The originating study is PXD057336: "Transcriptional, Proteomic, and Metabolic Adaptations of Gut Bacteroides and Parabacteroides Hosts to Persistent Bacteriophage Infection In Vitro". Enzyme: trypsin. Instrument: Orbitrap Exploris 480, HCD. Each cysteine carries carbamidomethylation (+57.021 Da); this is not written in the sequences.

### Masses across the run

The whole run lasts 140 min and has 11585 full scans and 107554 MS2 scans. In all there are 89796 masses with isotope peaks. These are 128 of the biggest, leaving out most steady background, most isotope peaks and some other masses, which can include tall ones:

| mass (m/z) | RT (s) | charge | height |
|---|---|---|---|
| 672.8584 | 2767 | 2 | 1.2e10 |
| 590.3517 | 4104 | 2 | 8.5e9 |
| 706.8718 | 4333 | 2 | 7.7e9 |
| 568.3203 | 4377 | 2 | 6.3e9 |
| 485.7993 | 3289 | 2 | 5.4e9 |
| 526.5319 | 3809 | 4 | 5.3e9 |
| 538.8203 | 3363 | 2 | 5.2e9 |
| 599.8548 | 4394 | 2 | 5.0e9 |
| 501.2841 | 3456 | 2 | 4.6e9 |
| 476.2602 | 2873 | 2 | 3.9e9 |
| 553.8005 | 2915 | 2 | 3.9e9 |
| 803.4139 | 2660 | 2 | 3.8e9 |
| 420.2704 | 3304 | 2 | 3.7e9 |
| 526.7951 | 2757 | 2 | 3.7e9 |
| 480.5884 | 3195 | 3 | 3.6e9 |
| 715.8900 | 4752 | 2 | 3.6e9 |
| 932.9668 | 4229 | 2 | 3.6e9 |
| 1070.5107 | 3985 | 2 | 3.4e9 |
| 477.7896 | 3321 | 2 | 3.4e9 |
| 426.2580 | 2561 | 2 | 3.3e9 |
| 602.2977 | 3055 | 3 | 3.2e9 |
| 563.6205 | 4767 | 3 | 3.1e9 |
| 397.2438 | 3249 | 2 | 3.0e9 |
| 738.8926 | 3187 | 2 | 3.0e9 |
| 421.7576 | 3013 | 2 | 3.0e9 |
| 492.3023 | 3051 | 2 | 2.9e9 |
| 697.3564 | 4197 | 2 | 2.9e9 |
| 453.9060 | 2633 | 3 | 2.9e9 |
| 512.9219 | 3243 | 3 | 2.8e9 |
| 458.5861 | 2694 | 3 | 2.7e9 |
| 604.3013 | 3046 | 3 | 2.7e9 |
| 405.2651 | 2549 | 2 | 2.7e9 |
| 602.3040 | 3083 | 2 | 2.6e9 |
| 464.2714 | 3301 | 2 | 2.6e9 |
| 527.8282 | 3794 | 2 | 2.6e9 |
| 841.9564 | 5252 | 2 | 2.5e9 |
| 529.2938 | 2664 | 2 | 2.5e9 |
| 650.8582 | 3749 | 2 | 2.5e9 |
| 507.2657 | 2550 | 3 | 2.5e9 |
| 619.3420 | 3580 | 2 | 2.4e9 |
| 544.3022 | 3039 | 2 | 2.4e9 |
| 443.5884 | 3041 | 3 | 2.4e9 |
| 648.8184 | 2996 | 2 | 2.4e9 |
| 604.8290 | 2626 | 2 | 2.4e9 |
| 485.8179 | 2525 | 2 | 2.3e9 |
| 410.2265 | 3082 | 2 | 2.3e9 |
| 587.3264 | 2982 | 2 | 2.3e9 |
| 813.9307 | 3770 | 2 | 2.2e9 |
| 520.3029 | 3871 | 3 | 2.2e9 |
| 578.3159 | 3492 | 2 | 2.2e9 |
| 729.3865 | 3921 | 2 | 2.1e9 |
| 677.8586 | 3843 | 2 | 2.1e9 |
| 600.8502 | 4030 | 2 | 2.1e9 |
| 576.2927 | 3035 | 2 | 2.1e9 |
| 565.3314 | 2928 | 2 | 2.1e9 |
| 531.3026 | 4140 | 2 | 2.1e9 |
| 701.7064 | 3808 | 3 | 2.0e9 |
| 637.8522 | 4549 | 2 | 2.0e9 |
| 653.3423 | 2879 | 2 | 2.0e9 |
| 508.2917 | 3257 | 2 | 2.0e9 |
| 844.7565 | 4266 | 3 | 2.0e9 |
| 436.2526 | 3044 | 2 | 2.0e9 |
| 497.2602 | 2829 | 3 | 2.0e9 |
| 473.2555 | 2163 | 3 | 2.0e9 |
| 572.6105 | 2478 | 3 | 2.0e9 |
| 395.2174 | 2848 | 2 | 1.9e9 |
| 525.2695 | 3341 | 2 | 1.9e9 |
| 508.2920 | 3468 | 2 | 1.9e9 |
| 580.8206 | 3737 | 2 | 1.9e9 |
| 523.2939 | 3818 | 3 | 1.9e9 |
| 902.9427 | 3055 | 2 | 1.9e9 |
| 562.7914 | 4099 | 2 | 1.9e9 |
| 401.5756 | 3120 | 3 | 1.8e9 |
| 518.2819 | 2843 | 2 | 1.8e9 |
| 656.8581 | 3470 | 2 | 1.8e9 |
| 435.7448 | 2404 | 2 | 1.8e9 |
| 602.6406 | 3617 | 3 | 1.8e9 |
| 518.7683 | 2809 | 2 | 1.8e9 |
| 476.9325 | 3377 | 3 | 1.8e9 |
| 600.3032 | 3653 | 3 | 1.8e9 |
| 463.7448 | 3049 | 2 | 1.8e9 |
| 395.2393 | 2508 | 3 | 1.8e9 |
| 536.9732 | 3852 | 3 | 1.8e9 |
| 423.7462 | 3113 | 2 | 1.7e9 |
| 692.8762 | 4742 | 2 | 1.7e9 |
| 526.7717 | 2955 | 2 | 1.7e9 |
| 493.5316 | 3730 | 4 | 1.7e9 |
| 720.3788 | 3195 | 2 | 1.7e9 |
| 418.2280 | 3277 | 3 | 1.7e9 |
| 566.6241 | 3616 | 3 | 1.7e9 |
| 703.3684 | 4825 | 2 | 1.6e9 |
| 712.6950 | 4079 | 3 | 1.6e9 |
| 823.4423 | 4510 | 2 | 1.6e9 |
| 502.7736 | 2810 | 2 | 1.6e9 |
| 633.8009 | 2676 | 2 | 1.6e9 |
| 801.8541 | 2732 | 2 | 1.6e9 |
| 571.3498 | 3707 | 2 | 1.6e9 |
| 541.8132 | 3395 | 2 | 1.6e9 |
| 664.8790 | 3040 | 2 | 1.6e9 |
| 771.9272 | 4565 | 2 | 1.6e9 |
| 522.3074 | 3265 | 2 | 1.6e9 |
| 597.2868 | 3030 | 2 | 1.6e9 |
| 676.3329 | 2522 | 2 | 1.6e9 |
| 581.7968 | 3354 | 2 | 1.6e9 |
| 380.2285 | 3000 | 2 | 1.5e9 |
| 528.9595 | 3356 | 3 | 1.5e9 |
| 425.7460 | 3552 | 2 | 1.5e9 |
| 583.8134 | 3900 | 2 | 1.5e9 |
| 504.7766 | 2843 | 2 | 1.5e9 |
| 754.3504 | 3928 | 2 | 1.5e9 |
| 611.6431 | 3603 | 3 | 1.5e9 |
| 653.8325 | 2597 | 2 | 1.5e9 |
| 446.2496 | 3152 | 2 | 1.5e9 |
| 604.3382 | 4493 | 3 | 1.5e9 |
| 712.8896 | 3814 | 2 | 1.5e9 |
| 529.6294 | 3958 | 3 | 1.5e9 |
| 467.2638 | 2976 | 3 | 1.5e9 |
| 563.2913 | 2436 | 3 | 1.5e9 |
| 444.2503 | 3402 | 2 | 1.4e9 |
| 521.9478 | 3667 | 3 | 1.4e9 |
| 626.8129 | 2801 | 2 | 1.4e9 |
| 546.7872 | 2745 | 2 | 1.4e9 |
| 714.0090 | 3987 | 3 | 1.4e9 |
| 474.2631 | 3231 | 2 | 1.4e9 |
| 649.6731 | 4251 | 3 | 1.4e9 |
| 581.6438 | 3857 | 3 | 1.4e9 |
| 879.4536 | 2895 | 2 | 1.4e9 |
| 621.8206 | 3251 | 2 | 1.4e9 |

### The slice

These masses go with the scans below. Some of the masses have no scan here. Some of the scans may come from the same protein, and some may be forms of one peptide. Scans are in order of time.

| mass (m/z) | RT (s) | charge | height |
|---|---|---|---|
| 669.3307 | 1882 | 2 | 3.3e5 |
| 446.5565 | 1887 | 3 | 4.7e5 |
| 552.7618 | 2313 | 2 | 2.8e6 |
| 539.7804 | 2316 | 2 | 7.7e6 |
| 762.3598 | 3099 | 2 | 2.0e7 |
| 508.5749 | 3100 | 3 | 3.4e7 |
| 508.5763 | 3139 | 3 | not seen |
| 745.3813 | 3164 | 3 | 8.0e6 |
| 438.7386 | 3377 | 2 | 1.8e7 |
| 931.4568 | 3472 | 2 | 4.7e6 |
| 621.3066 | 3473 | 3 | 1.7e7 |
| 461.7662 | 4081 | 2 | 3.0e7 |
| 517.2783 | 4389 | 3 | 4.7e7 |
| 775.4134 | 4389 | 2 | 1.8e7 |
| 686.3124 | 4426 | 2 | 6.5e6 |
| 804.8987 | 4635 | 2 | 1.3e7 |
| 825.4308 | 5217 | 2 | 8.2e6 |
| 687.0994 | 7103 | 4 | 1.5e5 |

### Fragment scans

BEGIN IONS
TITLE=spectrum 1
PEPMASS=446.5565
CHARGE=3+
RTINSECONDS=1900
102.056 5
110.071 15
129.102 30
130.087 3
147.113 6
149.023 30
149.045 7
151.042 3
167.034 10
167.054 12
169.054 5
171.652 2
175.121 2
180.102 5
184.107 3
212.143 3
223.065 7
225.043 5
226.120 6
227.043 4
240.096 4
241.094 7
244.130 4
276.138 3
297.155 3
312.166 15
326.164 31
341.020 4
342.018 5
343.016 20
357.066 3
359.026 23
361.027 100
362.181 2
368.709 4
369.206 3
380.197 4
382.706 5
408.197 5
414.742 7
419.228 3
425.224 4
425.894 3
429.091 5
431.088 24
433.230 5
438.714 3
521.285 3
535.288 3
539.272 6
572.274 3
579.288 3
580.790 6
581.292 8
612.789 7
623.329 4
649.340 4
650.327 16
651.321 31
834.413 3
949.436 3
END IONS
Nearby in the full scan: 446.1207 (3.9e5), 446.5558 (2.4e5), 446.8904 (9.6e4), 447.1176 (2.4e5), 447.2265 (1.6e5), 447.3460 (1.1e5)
Peak assignments:
mz,ion
147.113,y1 +K
535.288,y4 +QM[Oxidation]L
649.340,y5 +N
834.413,y7 +GQ
949.436,y8 +D
539.272,y9++ +K
612.789,y10++ +M[Oxidation]
129.102,y1-H2O
130.087,y1-NH3
580.790,y10-CH4SO++
425.224,precursor-CH4SO+++
581.292,y10-CH4SO++ 13C
Likeliest peptide: IM[Oxidation]KDGQNQM[Oxidation]LK
Reliability: 90%
Not ruled out: none close
Source protein: Glutamine synthetase (DWX27_13175, A0A412P7W7, Bacteroides intestinalis)

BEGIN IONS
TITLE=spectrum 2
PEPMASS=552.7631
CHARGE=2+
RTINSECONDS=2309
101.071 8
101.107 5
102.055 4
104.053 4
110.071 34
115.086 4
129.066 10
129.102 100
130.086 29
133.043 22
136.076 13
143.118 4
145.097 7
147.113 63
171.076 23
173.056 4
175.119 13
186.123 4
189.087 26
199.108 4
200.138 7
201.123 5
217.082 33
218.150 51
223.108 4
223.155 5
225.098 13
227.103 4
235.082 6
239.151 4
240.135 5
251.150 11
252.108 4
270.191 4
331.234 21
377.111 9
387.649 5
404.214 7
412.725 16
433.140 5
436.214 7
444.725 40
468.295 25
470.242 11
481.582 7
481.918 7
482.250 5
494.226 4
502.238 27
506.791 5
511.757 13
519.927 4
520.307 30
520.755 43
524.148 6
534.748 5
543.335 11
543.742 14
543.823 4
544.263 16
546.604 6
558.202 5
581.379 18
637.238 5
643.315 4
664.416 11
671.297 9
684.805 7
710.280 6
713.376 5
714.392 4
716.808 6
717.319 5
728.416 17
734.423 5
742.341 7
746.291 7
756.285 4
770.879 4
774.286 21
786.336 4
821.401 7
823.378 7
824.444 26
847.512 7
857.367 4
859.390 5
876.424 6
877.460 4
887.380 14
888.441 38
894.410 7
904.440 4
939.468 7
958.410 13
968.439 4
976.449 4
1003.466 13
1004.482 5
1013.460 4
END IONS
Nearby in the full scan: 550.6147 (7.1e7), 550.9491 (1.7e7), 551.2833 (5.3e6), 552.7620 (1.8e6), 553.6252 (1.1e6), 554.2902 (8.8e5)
Peak assignments:
mz,ion
147.113,y1 +K
218.150,y2 +A
331.234,y3 +I
468.295,y4 +H
581.379,y5 +L
728.416,y6 +M[Oxidation]
888.441,y7 +C
444.725,y7++
1003.466,y8 +D
502.238,y8++
217.082,b2 +TD
377.111,b3 +C
524.148,b4 +M[Oxidation]
637.238,b5 +L
774.286,b6 +H
387.649,b6++
887.380,b7 +I
958.410,b8 +A
129.102,y1-H2O
130.086,y1-NH3
200.138,y2-H2O
201.123,y2-NH3
664.416,y6-CH4SO
824.444,y7-CH4SO
412.725,y7-CH4SO++
436.214,y7-NH3++
939.468,y8-CH4SO
470.242,y8-CH4SO++
756.285,b6-H2O
823.378,b7-CH4SO
894.410,b8-CH4SO
189.087,a2
746.291,a6
223.155,internal LH-CO
251.150,internal LH
101.107,imm(K)
104.053,imm(M)
110.071,imm(H)
133.043,imm(C(cam))
Likeliest peptide: TDCM[Oxidation]LHIAK
Reliability: 99%
Not ruled out: none close
Source protein: Glutamine synthetase (DWX27_13175, A0A412P7W7, Bacteroides intestinalis)

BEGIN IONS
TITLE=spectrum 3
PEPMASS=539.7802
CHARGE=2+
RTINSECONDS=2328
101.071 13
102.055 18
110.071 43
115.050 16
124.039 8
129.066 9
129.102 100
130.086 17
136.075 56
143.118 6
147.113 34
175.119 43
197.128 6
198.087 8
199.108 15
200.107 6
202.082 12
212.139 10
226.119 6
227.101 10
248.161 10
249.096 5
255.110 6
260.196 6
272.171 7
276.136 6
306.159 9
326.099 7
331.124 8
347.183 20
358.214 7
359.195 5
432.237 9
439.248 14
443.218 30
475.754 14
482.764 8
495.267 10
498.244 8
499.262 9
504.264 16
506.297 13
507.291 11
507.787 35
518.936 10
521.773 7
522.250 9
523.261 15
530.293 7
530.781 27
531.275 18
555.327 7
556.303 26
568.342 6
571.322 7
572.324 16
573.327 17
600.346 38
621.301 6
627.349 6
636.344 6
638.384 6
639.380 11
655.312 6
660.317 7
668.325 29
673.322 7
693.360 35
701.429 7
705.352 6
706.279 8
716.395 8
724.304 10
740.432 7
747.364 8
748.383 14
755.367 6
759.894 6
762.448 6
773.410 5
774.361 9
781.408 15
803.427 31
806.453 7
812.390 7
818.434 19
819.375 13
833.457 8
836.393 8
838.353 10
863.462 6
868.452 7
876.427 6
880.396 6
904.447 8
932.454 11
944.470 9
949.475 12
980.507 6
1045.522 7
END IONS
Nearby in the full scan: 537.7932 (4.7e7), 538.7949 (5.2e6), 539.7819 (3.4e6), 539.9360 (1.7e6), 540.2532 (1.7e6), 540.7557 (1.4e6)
Peak assignments:
mz,ion
175.119,y1 +R
306.159,y2 +M
443.218,y3 +H
556.303,y4 +I
693.360,y5 +H
347.183,y5++
806.453,y6 +L
863.462,y7 +G
432.237,y7++
475.754,y8++ +S
504.264,y9++ +G
129.066,b2 +AG
523.261,b6
636.344,b7 +I
773.410,b8 +H
904.447,b9 +M
198.087,b3-H2O
255.110,b4-H2O
101.071,a2
495.267,a6
530.781,precursor-H2O++
202.082,internal GSG
110.071,imm(H)
Likeliest peptide: AGSGLHIHMR
Reliability: 99%
Not ruled out: none close
Source protein: Glutamine synthetase (DWX27_13175, A0A412P7W7, Bacteroides intestinalis)
Likely interfering peptide: GGGSANKTYLYQETK (3+), giving b2 115.050, y1 147.113, y2 248.161, y5 668.325, b8 673.322, y6 781.408, b9 836.393, y7 944.470, b10 949.475, y8 1045.522

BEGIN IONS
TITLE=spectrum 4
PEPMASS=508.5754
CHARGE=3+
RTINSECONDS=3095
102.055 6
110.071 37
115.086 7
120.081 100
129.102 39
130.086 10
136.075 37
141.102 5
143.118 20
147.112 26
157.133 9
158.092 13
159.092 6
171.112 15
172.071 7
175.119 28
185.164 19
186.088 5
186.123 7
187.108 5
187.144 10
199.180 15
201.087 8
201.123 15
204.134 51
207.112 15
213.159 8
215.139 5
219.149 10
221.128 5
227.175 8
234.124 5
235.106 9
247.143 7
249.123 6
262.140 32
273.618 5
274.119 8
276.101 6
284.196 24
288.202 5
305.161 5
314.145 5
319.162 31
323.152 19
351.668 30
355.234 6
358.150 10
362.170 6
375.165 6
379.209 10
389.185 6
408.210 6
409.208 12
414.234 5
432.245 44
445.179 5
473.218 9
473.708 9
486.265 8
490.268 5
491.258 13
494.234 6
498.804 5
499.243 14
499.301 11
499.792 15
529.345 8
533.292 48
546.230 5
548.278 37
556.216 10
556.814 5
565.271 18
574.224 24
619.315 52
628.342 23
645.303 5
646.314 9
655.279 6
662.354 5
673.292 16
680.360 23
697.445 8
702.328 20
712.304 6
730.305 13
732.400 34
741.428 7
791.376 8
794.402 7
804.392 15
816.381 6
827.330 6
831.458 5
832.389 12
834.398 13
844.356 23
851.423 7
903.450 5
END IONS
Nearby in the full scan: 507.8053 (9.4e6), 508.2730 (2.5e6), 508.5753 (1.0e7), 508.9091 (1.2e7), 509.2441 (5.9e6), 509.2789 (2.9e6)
Peak assignments:
mz,ion
147.112,y1 +K
204.134,y2 +G
319.162,y3 +D
432.245,y4 +L
533.292,y5 +T
680.360,y6 +F
794.402,y7 +N
851.423,y8 +G
358.150,b3 +YGH
445.179,b4 +S
574.224,b5 +E
673.292,b6 +V
844.356,b8 +GN
129.102,y1-H2O
130.086,y1-NH3
186.123,y2-H2O
187.108,y2-NH3
414.234,y4-H2O
662.354,y6-H2O
834.398,y8-NH3
556.216,b5-H2O
655.279,b6-H2O
712.304,b7-H2O
827.330,b8-NH3
546.230,a5
102.055,imm(E)
110.071,imm(H)
120.081,imm(F)
136.075,imm(Y)
Likeliest peptide: YGHSEVGNFTLDGK
Reliability: 99%
Not ruled out: none close
Source protein: Glutamine synthetase (DWX27_13175, A0A412P7W7, Bacteroides intestinalis)
Likely interfering peptide: GIILAGGSATR (2+), giving b2 171.112, y1 175.119, b3 284.196, y5 491.258, y6 548.278, y7 619.315, y8 732.400

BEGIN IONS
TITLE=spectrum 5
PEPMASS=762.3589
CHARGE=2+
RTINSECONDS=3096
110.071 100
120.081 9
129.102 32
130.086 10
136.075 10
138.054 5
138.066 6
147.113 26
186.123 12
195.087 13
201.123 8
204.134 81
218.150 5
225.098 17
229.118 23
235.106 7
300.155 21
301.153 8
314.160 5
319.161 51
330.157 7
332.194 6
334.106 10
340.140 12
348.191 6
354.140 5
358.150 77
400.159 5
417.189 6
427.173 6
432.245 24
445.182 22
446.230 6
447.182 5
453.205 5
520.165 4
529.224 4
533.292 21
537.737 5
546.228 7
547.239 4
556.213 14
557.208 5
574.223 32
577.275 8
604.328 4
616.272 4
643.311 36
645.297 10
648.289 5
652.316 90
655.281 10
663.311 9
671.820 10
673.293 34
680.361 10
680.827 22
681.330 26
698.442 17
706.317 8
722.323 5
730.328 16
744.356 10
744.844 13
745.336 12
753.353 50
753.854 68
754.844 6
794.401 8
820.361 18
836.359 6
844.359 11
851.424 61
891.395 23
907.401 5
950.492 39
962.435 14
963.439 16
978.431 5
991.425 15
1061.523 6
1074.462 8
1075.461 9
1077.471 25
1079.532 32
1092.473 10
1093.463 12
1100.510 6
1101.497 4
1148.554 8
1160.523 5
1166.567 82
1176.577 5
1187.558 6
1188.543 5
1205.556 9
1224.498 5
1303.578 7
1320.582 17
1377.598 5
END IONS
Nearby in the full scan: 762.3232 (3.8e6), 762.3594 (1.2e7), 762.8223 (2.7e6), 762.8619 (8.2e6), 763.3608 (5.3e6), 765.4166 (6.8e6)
The same neutral mass as scan 4, at another charge and at about the same time. Shared peaks include scan 4's y1, y2, y3, y4, y5, y6, y7 and y8.
Peak assignments:
mz,ion
147.113,y1 +K
204.134,y2 +G
319.161,y3 +D
432.245,y4 +L
533.292,y5 +T
680.361,y6 +F
794.401,y7 +N
851.424,y8 +G
950.492,y9 +V
1079.532,y10 +E
1166.567,y11 +S
652.316,y12++ +H
680.827,y13++ +G
358.150,b3 +YGH
445.182,b4 +S
574.223,b5 +E
673.293,b6 +V
844.359,b8 +GN
991.425,b9 +F
1092.473,b10 +T
1205.556,b11 +L
1320.582,b12 +D
1377.598,b13 +G
129.102,y1-H2O
130.086,y1-NH3
186.123,y2-H2O
301.153,y3-H2O
1061.523,y10-H2O
1148.554,y11-H2O
643.311,y12-H2O++
671.820,y13-H2O++
340.140,b3-H2O
427.173,b4-H2O
556.213,b5-H2O
655.281,b6-H2O
1074.462,b10-H2O
537.737,b10-H2O++
330.157,a3
417.189,a4
546.228,a5
645.297,a6
753.353,precursor-H2O++
195.087,internal GH
225.098,internal HS
354.140,internal HSE
453.205,internal HSEV
110.071,imm(H)
120.081,imm(F)
136.075,imm(Y)
681.330,y13++ 13C
753.854,precursor-H2O++ 13C
1075.461,b10-H2O 13C
Likeliest peptide: YGHSEVGNFTLDGK
Reliability: 99%
Not ruled out: none close
Source protein: Glutamine synthetase (DWX27_13175, A0A412P7W7, Bacteroides intestinalis)
Likely interfering peptide: IDAM[Oxidation]DAANEMNNAK (2+), giving y2 218.150, b2 229.118, b3 300.155, y3 332.194, y5 577.275, y6 706.317, y7 820.361, y8 891.395, y9 962.435, y11 1224.498

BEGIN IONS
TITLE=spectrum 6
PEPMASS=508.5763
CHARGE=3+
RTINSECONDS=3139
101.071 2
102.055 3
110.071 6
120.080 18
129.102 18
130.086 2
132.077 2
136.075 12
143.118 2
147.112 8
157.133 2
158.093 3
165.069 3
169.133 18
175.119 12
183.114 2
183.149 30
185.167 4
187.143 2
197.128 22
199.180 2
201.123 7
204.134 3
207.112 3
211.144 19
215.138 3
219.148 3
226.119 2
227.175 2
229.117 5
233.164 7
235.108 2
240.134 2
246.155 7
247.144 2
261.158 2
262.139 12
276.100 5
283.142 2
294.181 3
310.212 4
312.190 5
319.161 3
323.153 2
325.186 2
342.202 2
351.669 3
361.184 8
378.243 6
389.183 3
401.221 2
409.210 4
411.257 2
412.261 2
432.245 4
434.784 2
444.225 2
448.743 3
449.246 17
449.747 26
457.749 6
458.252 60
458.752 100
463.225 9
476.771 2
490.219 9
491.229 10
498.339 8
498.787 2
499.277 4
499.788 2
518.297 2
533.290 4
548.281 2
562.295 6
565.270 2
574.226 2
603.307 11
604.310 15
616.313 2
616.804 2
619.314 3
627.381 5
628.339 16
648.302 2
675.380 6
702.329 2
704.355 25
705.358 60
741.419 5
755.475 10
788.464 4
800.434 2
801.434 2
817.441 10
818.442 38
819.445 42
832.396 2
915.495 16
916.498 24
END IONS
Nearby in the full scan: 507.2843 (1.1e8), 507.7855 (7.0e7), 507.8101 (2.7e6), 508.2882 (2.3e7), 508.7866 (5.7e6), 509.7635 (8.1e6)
The same precursor as scan 4. The peaks in common include scan 4's b5, y1, y2, y3, y4 and y5.
Peak assignments:
mz,ion
147.112,y1 +K
204.134,y2 +G
319.161,y3 +D
432.245,y4 +L
533.290,y5 +T
574.226,b5
129.102,y1-H2O
130.086,y1-NH3
102.055,imm(E)
110.071,imm(H)
120.080,imm(F)
136.075,imm(Y)
Likeliest peptide: YGHSEVGNFTLDGK
Reliability: 90%
Not ruled out: none close
Source protein: Glutamine synthetase (DWX27_13175, A0A412P7W7, Bacteroides intestinalis)
Likely interfering peptide: VPLTIEGER (2+), giving y1 175.119, b2 197.128, b3 310.212, y3 361.184, b4 411.257, y5 603.307, y6 704.355, y7 817.441

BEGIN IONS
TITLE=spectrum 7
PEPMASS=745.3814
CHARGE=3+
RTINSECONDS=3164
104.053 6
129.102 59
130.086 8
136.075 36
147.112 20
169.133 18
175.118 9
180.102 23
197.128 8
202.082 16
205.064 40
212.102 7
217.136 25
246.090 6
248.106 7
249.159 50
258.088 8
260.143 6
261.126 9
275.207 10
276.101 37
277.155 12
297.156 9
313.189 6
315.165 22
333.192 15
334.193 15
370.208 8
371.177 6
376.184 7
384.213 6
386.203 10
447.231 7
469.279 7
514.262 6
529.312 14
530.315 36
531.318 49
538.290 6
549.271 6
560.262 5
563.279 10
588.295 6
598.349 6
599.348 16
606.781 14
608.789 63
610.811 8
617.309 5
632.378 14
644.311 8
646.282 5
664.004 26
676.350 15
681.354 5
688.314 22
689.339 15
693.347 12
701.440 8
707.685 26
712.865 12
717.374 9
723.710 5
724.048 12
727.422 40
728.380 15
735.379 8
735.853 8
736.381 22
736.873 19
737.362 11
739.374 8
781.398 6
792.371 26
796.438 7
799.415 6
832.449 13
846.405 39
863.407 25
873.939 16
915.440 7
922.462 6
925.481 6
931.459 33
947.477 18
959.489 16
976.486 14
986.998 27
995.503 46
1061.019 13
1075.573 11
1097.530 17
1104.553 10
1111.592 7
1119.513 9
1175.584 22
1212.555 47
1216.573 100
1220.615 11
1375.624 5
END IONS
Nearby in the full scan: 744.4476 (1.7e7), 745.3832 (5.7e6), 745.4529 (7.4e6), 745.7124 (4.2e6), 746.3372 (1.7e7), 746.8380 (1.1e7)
Peak assignments:
mz,ion
175.118,y1 +R
563.279,y5
676.350,y6 +L
832.449,y8 +GV
947.477,y9 +D
1075.573,y10 +K
538.290,y10++
781.398,y14++
873.939,y16++ +GQ
931.459,y17++ +D
995.503,y18++ +K
664.004,y18+++
1061.019,y19++ +M
707.685,y19+++
915.440,b8
922.462,y17-H2O++
986.998,y18-NH3++
217.136,a2
739.374,precursor-H2O+++
104.053,imm(M)
Likeliest peptide: IMKDGQNQMLKDGVLSETAR
Reliability: 99%
Not ruled out: none close
Source protein: Glutamine synthetase (DWX27_13175, A0A412P7W7, Bacteroides intestinalis)
Likely interfering peptide: NSIAQIAPHYTM[Oxidation]K (2+), giving y1 147.112, b2 202.082, b3 315.165, b4 386.203, b5 514.262, y6 792.371, y7 863.407, y8 976.486, y9 1104.553, y10 1175.584

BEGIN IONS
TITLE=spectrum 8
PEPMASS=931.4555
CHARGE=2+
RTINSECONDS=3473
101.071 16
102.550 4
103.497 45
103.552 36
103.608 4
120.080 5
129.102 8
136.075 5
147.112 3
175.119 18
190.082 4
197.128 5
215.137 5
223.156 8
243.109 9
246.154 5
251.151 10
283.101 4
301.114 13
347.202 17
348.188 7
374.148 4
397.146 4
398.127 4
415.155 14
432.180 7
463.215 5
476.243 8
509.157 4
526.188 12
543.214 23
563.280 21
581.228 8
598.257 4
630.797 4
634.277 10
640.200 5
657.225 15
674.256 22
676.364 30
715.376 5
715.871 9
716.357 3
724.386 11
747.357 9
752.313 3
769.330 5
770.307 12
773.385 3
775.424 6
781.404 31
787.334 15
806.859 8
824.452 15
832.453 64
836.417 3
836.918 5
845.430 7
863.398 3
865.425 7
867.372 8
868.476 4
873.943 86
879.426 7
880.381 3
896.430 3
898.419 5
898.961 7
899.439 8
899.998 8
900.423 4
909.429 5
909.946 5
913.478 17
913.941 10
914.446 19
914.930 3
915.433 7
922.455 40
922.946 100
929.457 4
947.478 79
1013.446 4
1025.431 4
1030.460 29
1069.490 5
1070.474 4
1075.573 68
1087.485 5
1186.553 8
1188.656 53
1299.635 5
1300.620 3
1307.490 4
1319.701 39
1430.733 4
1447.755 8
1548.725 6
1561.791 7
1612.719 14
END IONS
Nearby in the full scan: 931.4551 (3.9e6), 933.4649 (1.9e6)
Compared with scan 7, the neutral mass is about 372.23 Da lighter. The peaks in common include that scan's y1, y5, y6, y8, y9, y10, y14++ and y16++. Shifted by that mass: that scan's b8 to 543.214 (b5 here).
Peak assignments:
mz,ion
175.119,y1 +R
246.154,y2 +A
347.202,y3 +T
476.243,y4 +E
563.280,y5 +S
676.364,y6 +L
775.424,y7 +V
832.453,y8 +G
947.478,y9 +D
1075.573,y10 +K
1188.656,y11 +L
1319.701,y12 +M
1447.755,y13 +Q
724.386,y13++
1561.791,y14 +N
781.404,y14++
845.430,y15++ +Q
873.943,y16++ +G
301.114,b3 +DGQ
415.155,b4 +N
543.214,b5 +Q
674.256,b6 +M
787.334,b7 +L
915.433,b8 +K
1030.460,b9 +D
1087.485,b10 +G
1186.553,b11 +V
1299.635,b12 +L
929.457,y9-H2O
1430.733,y13-NH3
715.376,y13-H2O++
715.871,y13-NH3++
836.417,y15-H2O++
836.918,y15-NH3++
865.425,y16-NH3++
283.101,b3-H2O
397.146,b4-H2O
398.127,b4-NH3
526.188,b5-NH3
657.225,b6-NH3
769.330,b7-H2O
770.307,b7-NH3
898.419,b8-NH3
1013.446,b9-NH3
922.455,precursor-H2O++
922.946,precursor-NH3++
243.109,internal QN
374.148,internal NQM
101.071,imm(Q)
Likeliest peptide: DGQNQMLKDGVLSETAR
Reliability: 99%
Not ruled out: none close
Source protein: Glutamine synthetase (DWX27_13175, A0A412P7W7, Bacteroides intestinalis)

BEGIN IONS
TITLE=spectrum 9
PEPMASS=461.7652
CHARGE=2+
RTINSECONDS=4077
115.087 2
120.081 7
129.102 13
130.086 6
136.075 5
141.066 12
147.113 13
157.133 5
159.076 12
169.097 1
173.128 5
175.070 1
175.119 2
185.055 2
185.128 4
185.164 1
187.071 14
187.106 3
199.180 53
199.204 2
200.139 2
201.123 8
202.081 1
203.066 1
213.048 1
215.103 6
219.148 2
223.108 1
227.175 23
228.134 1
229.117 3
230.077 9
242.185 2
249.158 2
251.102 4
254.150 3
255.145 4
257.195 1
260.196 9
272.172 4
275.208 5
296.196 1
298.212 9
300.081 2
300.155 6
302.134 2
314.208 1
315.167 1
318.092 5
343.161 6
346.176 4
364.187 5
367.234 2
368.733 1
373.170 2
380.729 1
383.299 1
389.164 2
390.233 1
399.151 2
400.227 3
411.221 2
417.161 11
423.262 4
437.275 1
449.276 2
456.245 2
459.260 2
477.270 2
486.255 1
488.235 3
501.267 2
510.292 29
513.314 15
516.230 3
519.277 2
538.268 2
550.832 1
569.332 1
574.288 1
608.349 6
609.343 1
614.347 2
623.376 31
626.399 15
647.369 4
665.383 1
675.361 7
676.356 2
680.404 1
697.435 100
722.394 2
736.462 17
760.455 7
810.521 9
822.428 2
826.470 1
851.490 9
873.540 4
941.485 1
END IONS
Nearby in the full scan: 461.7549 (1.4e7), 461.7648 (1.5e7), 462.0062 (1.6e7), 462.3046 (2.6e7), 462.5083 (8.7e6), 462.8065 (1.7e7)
Peak assignments:
mz,ion
147.113,y1 +K
260.196,y2 +I
423.262,y3 +Y
510.292,y4 +S
623.376,y5 +I
736.462,y6 +I
368.733,y6++
851.490,y7 +D
187.071,b2 +AD
300.155,b3 +I
129.102,y1-H2O
130.086,y1-NH3
242.185,y2-H2O
159.076,a2
296.196,internal IIS-H2O
314.208,internal IIS
346.176,internal ISY-H2O
364.187,internal ISY
477.270,internal IISY
136.075,imm(Y)
Likeliest peptide: ADIISYIK
Reliability: 99%
Not ruled out: none close
Source protein: Glutamine synthetase (DWX27_13175, A0A412P7W7, Bacteroides intestinalis)
Likely interfering peptide: VDSDVIDNLIIKEDKK (4+), giving b2 215.103, y2 275.208, b3 302.134, y3 390.233, b4 417.161, b5 516.230, y4 519.277, y5 647.369, y6 760.455, y7 873.540

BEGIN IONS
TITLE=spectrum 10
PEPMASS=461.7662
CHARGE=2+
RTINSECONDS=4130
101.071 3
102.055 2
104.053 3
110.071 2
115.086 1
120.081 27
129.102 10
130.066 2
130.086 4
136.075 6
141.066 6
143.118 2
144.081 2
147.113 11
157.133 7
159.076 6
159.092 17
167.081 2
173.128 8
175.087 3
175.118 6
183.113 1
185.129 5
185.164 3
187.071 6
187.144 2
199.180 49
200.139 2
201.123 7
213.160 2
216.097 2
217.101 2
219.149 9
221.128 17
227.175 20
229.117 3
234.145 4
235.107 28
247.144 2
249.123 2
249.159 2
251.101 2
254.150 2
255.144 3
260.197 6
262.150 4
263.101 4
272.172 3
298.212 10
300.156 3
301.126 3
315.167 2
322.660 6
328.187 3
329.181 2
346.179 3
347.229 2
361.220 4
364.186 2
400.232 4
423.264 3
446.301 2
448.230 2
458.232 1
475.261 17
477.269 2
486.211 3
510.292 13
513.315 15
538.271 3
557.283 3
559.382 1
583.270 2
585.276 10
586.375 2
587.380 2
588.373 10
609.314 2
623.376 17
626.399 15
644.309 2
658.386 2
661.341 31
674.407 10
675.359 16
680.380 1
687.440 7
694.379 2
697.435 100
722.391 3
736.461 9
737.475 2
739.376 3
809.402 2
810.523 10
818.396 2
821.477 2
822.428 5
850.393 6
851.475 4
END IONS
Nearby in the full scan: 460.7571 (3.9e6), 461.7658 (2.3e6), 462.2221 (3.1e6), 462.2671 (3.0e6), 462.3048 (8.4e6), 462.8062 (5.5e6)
Same precursor as scan 9. Recurring here: scan 9's b2, b3, y1, y2, y3, y4, y5 and y6.
Peak assignments:
mz,ion
147.113,y1 +K
260.197,y2 +I
423.264,y3 +Y
510.292,y4 +S
623.376,y5 +I
736.461,y6 +I
187.071,b2 +AD
300.156,b3 +I
129.102,y1-H2O
130.086,y1-NH3
159.076,a2
136.075,imm(Y)
Likeliest peptide: ADIISYIK
Reliability: 90%
Not ruled out: none close
Source protein: Glutamine synthetase (DWX27_13175, A0A412P7W7, Bacteroides intestinalis)
Likely interfering peptide: IIAILQPR (2+), giving y1 175.118, b2 227.175, y2 272.172, b3 298.212, y3 400.232, y4 513.315, y5 626.399, y6 697.435, y7 810.523

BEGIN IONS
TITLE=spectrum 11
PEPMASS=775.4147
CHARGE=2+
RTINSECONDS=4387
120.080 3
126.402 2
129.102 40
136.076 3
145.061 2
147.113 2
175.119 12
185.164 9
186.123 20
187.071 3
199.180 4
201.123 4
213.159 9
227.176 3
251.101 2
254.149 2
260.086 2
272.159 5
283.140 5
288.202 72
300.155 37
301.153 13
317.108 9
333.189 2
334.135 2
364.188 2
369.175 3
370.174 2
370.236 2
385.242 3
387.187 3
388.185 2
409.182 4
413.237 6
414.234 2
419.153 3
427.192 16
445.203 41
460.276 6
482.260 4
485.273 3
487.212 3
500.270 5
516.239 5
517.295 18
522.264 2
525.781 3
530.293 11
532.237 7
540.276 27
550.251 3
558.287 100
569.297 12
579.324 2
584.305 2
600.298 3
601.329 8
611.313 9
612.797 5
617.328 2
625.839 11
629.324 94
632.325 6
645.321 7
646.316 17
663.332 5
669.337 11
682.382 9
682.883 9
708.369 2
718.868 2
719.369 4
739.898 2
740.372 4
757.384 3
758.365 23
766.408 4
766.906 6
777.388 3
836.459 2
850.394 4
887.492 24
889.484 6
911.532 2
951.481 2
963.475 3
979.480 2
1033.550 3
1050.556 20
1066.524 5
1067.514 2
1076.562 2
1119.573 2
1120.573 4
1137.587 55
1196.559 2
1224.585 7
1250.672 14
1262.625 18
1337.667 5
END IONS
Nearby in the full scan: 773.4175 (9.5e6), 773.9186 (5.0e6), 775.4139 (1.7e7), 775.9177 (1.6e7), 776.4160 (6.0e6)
Relative to scan 10, this peptide measures about 627.30 Da heavier. Recurring here: scan 10's b2 and b3. Moved by the same mass: scan 10's y2 to 887.492 (y7 here), y3 to 1050.556 (y8 here), y4 to 1137.587 (y9 here), y5 to 1250.672 (y10 here).
Peak assignments:
mz,ion
175.119,y1 +R
288.202,y2 +I
646.316,y5 +END
887.492,y7 +IK
1050.556,y8 +Y
525.781,y8++
1137.587,y9 +S
569.297,y9++
1250.672,y10 +I
625.839,y10++
682.382,y11++ +I
739.898,y12++ +D
187.071,b2 +AD
300.155,b3 +I
413.237,b4 +I
500.270,b5 +S
663.332,b6 +Y
1033.550,b9 +IKE
1262.625,b11 +ND
757.384,y6-NH3
1119.573,y9-H2O
617.328,y10-NH3++
482.260,b5-H2O
645.321,b6-H2O
272.159,a3
385.242,a4
766.408,precursor-H2O++
766.906,precursor-NH3++
364.188,internal ISY
485.273,internal IKEN
487.212,internal KEND
136.076,imm(Y)
682.883,y11++ 13C
Likeliest peptide: ADIISYIKENDIR
Reliability: 99%
Not ruled out: none close
Source protein: Glutamine synthetase (DWX27_13175, A0A412P7W7, Bacteroides intestinalis)
Likely interfering peptide: LVLSADDKEFVGTR (2+), giving b2 213.159, y3 333.189, y5 579.324, y6 708.369, y7 836.459, y8 951.481, y11 1224.585, y12 1337.667

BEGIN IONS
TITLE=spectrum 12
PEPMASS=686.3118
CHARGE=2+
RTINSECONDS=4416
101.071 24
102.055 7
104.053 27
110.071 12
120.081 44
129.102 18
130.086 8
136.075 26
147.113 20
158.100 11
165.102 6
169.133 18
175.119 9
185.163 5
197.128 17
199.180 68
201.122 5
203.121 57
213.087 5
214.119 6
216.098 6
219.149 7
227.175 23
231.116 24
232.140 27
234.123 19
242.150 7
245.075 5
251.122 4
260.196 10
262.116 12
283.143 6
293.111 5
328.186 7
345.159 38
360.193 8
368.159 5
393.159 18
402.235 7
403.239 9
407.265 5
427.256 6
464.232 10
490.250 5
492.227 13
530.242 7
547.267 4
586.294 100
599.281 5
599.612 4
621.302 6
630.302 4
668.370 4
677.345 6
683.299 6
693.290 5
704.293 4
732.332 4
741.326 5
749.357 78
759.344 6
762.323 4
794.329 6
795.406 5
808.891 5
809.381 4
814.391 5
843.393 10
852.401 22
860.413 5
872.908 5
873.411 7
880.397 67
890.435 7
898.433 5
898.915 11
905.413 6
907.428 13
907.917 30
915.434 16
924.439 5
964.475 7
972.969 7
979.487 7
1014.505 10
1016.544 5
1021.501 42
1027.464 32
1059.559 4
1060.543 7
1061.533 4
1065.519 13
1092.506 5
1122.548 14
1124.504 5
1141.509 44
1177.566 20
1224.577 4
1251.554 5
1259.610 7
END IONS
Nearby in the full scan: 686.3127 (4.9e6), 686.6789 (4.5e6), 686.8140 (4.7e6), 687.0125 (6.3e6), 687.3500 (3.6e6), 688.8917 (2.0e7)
Peak assignments:
mz,ion
175.119,y1 +R
232.140,y2 +G
586.294,y6
749.357,y7 +Y
880.397,y8 +M
1027.464,y9 +F
1141.509,y10 +N
231.116,b2 +MV
345.159,b3 +N
492.227,b4 +F
732.332,y7-NH3
203.121,a2
464.232,a4
214.119,internal VN
234.123,internal NF-CO
262.116,internal NF
393.159,internal NFM
104.053,imm(M)
120.081,imm(F)
136.075,imm(Y)
Likeliest peptide: MVNFMYPAADGR
Reliability: 99%
Not ruled out: none close
Source protein: Glutamine synthetase (DWX27_13175, A0A412P7W7, Bacteroides intestinalis)
Likely interfering peptide: LLQSVEEHTPEMQEFIK (3+), giving y1 147.113, b2 227.175, y2 260.196, y3 407.265, y6 795.406, y8 1021.501, y9 1122.548, y10 1259.610

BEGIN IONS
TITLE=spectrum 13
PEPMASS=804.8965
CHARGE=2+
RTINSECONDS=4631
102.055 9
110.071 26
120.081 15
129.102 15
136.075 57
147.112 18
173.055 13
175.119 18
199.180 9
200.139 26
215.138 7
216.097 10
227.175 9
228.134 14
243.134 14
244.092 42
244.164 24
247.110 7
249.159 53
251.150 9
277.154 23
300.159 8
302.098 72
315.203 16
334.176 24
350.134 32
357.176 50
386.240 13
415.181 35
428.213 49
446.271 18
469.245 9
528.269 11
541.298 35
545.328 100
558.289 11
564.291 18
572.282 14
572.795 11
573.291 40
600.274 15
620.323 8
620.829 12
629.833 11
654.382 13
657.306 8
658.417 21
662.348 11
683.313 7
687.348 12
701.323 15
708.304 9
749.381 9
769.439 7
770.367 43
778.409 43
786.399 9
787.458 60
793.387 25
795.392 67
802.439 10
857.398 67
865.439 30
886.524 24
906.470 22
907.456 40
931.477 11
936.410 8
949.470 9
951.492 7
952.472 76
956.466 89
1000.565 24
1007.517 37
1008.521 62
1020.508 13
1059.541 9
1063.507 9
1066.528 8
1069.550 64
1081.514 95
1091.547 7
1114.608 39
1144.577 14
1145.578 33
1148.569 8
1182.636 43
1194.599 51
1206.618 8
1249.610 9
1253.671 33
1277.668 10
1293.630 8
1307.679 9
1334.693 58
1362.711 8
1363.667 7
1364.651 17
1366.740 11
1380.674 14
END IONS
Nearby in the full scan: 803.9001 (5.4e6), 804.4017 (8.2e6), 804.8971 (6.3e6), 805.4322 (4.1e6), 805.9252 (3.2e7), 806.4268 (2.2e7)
Peak assignments:
mz,ion
175.119,y1 +R
778.409,y6
865.439,y7 +S
952.472,y8 +S
1081.514,y9 +E
1194.599,y10 +L
1307.679,y11 +L
173.055,b2 +DG
302.098,b3 +E
415.181,b4 +L
528.269,b5 +L
657.306,b6 +E
1063.507,y9-H2O
102.055,imm(E)
136.075,imm(Y)
Likeliest peptide: DGELLESSPEYTLR
Reliability: 90%
Not ruled out: none close
Source protein: Glutamine synthetase (DWX27_13175, A0A412P7W7, Bacteroides intestinalis)
Likely interfering peptide: YADLHTIMTDAISR (2+), giving b3 350.134, y4 446.271, b5 600.274, y6 662.348, b6 701.323, y7 793.387, y8 906.470, y9 1007.517, y10 1144.577

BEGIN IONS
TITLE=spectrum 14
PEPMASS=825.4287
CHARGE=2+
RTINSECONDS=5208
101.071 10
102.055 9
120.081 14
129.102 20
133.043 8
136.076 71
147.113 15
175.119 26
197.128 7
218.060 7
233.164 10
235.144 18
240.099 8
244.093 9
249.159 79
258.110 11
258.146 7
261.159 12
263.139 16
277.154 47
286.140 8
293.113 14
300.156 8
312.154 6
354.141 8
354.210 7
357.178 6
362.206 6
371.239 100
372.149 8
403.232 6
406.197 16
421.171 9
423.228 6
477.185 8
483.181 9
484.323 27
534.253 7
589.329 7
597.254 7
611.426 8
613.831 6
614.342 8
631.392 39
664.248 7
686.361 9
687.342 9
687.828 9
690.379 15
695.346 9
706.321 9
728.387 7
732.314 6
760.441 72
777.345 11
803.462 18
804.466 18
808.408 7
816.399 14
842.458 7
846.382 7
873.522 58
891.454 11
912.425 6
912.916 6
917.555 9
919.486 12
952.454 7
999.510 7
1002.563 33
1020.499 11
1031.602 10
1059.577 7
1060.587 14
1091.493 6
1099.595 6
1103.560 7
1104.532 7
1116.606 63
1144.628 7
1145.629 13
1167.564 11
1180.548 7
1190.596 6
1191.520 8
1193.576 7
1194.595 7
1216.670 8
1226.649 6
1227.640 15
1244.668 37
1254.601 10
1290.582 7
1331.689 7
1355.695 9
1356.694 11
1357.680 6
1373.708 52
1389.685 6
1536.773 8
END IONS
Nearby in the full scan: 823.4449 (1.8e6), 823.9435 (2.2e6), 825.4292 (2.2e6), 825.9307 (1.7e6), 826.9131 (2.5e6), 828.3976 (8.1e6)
Peak assignments:
mz,ion
175.119,y1 +R
371.239,y3 +PV
484.323,y4 +L
631.392,y5 +F
760.441,y6 +E
873.522,y7 +I
1002.563,y8 +E
1116.606,y9 +N
1244.668,y10 +Q
1373.708,y11 +E
1536.773,y12 +Y
277.154,b2 +IY
406.197,b3 +E
534.253,b4 +Q
777.345,b6 +NE
354.210,y3-NH3
1099.595,y9-NH3
1226.649,y10-H2O
1227.640,y10-NH3
613.831,y10-H2O++
1355.695,y11-H2O
1356.694,y11-NH3
249.159,a2
197.128,internal PV
233.164,internal FL-CO
240.099,internal EQ-H2O
244.093,internal NE
258.110,internal EQ
261.159,internal FL
293.113,internal YE
354.141,internal EQN-H2O
357.178,internal NEI
372.149,internal EQN
421.171,internal YEQ
101.071,imm(Q)
102.055,imm(E)
120.081,imm(F)
136.076,imm(Y)
Likeliest peptide: IYEQNEIEFLPVR
Reliability: 99%
Not ruled out: none close
Source protein: Glutamine synthetase (DWX27_13175, A0A412P7W7, Bacteroides intestinalis)

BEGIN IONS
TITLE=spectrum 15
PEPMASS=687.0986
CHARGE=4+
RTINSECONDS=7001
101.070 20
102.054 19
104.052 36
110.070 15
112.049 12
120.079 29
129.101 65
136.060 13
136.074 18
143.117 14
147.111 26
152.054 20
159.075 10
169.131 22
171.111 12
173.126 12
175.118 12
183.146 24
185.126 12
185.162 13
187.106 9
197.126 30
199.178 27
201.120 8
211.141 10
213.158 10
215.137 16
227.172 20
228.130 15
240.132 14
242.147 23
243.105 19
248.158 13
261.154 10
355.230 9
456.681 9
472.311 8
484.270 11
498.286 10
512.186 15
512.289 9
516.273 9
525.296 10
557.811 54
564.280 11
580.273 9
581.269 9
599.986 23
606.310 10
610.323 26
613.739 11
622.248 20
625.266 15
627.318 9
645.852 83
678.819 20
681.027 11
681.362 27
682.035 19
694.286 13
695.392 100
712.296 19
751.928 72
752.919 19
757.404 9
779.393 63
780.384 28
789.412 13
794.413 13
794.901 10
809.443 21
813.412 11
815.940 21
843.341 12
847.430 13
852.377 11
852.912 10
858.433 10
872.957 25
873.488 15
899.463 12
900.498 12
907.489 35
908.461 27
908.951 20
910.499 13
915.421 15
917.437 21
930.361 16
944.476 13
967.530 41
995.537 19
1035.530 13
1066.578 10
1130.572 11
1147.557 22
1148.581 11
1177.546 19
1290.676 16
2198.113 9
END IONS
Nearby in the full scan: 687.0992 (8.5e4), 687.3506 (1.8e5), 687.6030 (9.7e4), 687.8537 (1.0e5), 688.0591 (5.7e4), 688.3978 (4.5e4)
Peak assignments:
mz,ion
147.111,y1 +K
248.158,y2 +T
779.393,y7
907.489,y8 +K
1035.530,y9 +Q
610.323,y11++ +AL
1290.676,y12 +A
645.852,y12++
695.392,y13++ +V
751.928,y14++ +L
815.940,y15++ +Q
512.186,b4
625.266,b5 +L
712.296,b6 +S
843.341,b7 +M
930.361,b8 +S
622.248,b11++ +ANQ
678.819,b12++ +L
129.101,y1-H2O
694.286,b6-H2O
456.681,b8-H2O++
613.739,b11-NH3++
242.147,internal VAA
355.230,internal LVAA
101.070,imm(Q)
102.054,imm(E)
104.052,imm(M)
110.070,imm(H)
120.079,imm(F)
Likeliest peptide: MNHELSMSANQLVAALQKPASEFTK
Reliability: 99%
Not ruled out: none close
Source protein: Glutamine synthetase (DWX27_13175, A0A412P7W7, Bacteroides intestinalis)

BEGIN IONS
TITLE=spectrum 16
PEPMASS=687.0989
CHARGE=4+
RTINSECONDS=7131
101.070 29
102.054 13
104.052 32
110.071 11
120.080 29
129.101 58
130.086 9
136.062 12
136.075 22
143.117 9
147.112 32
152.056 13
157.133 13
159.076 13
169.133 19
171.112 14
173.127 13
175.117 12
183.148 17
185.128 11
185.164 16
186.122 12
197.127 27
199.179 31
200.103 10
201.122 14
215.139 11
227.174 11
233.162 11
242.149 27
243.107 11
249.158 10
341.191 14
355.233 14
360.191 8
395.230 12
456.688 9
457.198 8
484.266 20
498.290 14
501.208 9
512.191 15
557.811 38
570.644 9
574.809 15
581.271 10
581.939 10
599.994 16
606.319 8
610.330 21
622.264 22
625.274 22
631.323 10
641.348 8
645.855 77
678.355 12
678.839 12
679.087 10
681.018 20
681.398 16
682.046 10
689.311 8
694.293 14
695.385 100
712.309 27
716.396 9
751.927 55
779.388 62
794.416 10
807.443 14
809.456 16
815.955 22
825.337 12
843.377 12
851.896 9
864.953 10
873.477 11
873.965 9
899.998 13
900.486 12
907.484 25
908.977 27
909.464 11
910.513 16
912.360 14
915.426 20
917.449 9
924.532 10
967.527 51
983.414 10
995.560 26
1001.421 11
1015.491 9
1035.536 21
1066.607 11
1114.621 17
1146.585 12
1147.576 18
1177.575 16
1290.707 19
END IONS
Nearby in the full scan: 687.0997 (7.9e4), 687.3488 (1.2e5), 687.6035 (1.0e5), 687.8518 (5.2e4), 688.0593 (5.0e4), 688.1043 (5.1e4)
The same precursor as scan 15, but 2 min later. The peaks in common include scan 15's y7, y8, y9, y11++, y12++, y13++, y14++ and y15++.
Peak assignments:
mz,ion
147.112,y1 +K
395.230,y3 +FT
779.388,y7
907.484,y8 +K
1035.536,y9 +Q
574.809,y10++ +L
610.330,y11++ +A
1290.707,y12 +A
645.855,y12++
695.385,y13++ +V
751.927,y14++ +L
815.955,y15++ +Q
512.191,b4
625.274,b5 +L
712.309,b6 +S
1001.421,b9 +MSA
501.208,b9++
622.264,b11++ +NQ
129.101,y1-H2O
130.086,y1-NH3
807.443,y15-NH3++
899.998,y17-NH3++
694.293,b6-H2O
825.337,b7-H2O
912.360,b8-H2O
456.688,b8-H2O++
983.414,b9-H2O
143.117,internal VA-CO
157.133,internal AL-CO
159.076,internal SA
171.112,internal VA
173.127,internal LS-CO
185.128,internal AL
201.122,internal LS
242.149,internal QL
243.107,internal NQ
355.233,internal LVAA
101.070,imm(Q)
102.054,imm(E)
104.052,imm(M)
110.071,imm(H)
120.080,imm(F)
Likeliest peptide: MNHELSMSANQLVAALQKPASEFTK
Reliability: 99%
Not ruled out: none close
Source protein: Glutamine synthetase (DWX27_13175, A0A412P7W7, Bacteroides intestinalis)
Likely interfering peptide: GKGAAIGAAVGAAVGTGAGVAIGHK (3+), giving b2 186.122, y3 341.191, y7 681.398, y9 809.456, y11 967.527, b13 995.560

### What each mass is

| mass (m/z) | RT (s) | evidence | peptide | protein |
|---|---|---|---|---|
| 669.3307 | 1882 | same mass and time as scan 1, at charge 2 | IM[Oxidation]KDGQNQM[Oxidation]LK | Glutamine synthetase (A0A412P7W7) |
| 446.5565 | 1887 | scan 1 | IM[Oxidation]KDGQNQM[Oxidation]LK | Glutamine synthetase (A0A412P7W7) |
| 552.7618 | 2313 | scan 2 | TDCM[Oxidation]LHIAK | Glutamine synthetase (A0A412P7W7) |
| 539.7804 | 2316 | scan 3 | AGSGLHIHMR | Glutamine synthetase (A0A412P7W7) |
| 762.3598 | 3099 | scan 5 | YGHSEVGNFTLDGK | Glutamine synthetase (A0A412P7W7) |
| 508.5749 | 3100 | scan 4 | YGHSEVGNFTLDGK | Glutamine synthetase (A0A412P7W7) |
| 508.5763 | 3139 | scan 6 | YGHSEVGNFTLDGK | Glutamine synthetase (A0A412P7W7) |
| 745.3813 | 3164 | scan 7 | IMKDGQNQMLKDGVLSETAR | Glutamine synthetase (A0A412P7W7) |
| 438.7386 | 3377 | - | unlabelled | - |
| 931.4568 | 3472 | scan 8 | DGQNQMLKDGVLSETAR | Glutamine synthetase (A0A412P7W7) |
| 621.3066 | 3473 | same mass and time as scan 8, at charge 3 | DGQNQMLKDGVLSETAR | Glutamine synthetase (A0A412P7W7) |
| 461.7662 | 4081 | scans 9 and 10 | ADIISYIK | Glutamine synthetase (A0A412P7W7) |
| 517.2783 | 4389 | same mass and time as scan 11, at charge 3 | ADIISYIKENDIR | Glutamine synthetase (A0A412P7W7) |
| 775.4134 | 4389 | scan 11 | ADIISYIKENDIR | Glutamine synthetase (A0A412P7W7) |
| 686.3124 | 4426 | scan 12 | MVNFMYPAADGR | Glutamine synthetase (A0A412P7W7) |
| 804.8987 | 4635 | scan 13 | DGELLESSPEYTLR | Glutamine synthetase (A0A412P7W7) |
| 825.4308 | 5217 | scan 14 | IYEQNEIEFLPVR | Glutamine synthetase (A0A412P7W7) |
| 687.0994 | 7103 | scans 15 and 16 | MNHELSMSANQLVAALQKPASEFTK | Glutamine synthetase (A0A412P7W7) |

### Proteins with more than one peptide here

- Scans 1, 2, 3, 4, 5, 6, 7, 8, 9, 10, 11, 12, 13, 14, 15 and 16: 12 peptides of Glutamine synthetase (DWX27_13175, A0A412P7W7, Bacteroides intestinalis). These scans cover residues 1-50, 120-133, 187-195, 202-228 and 265-294 of its 500 residues.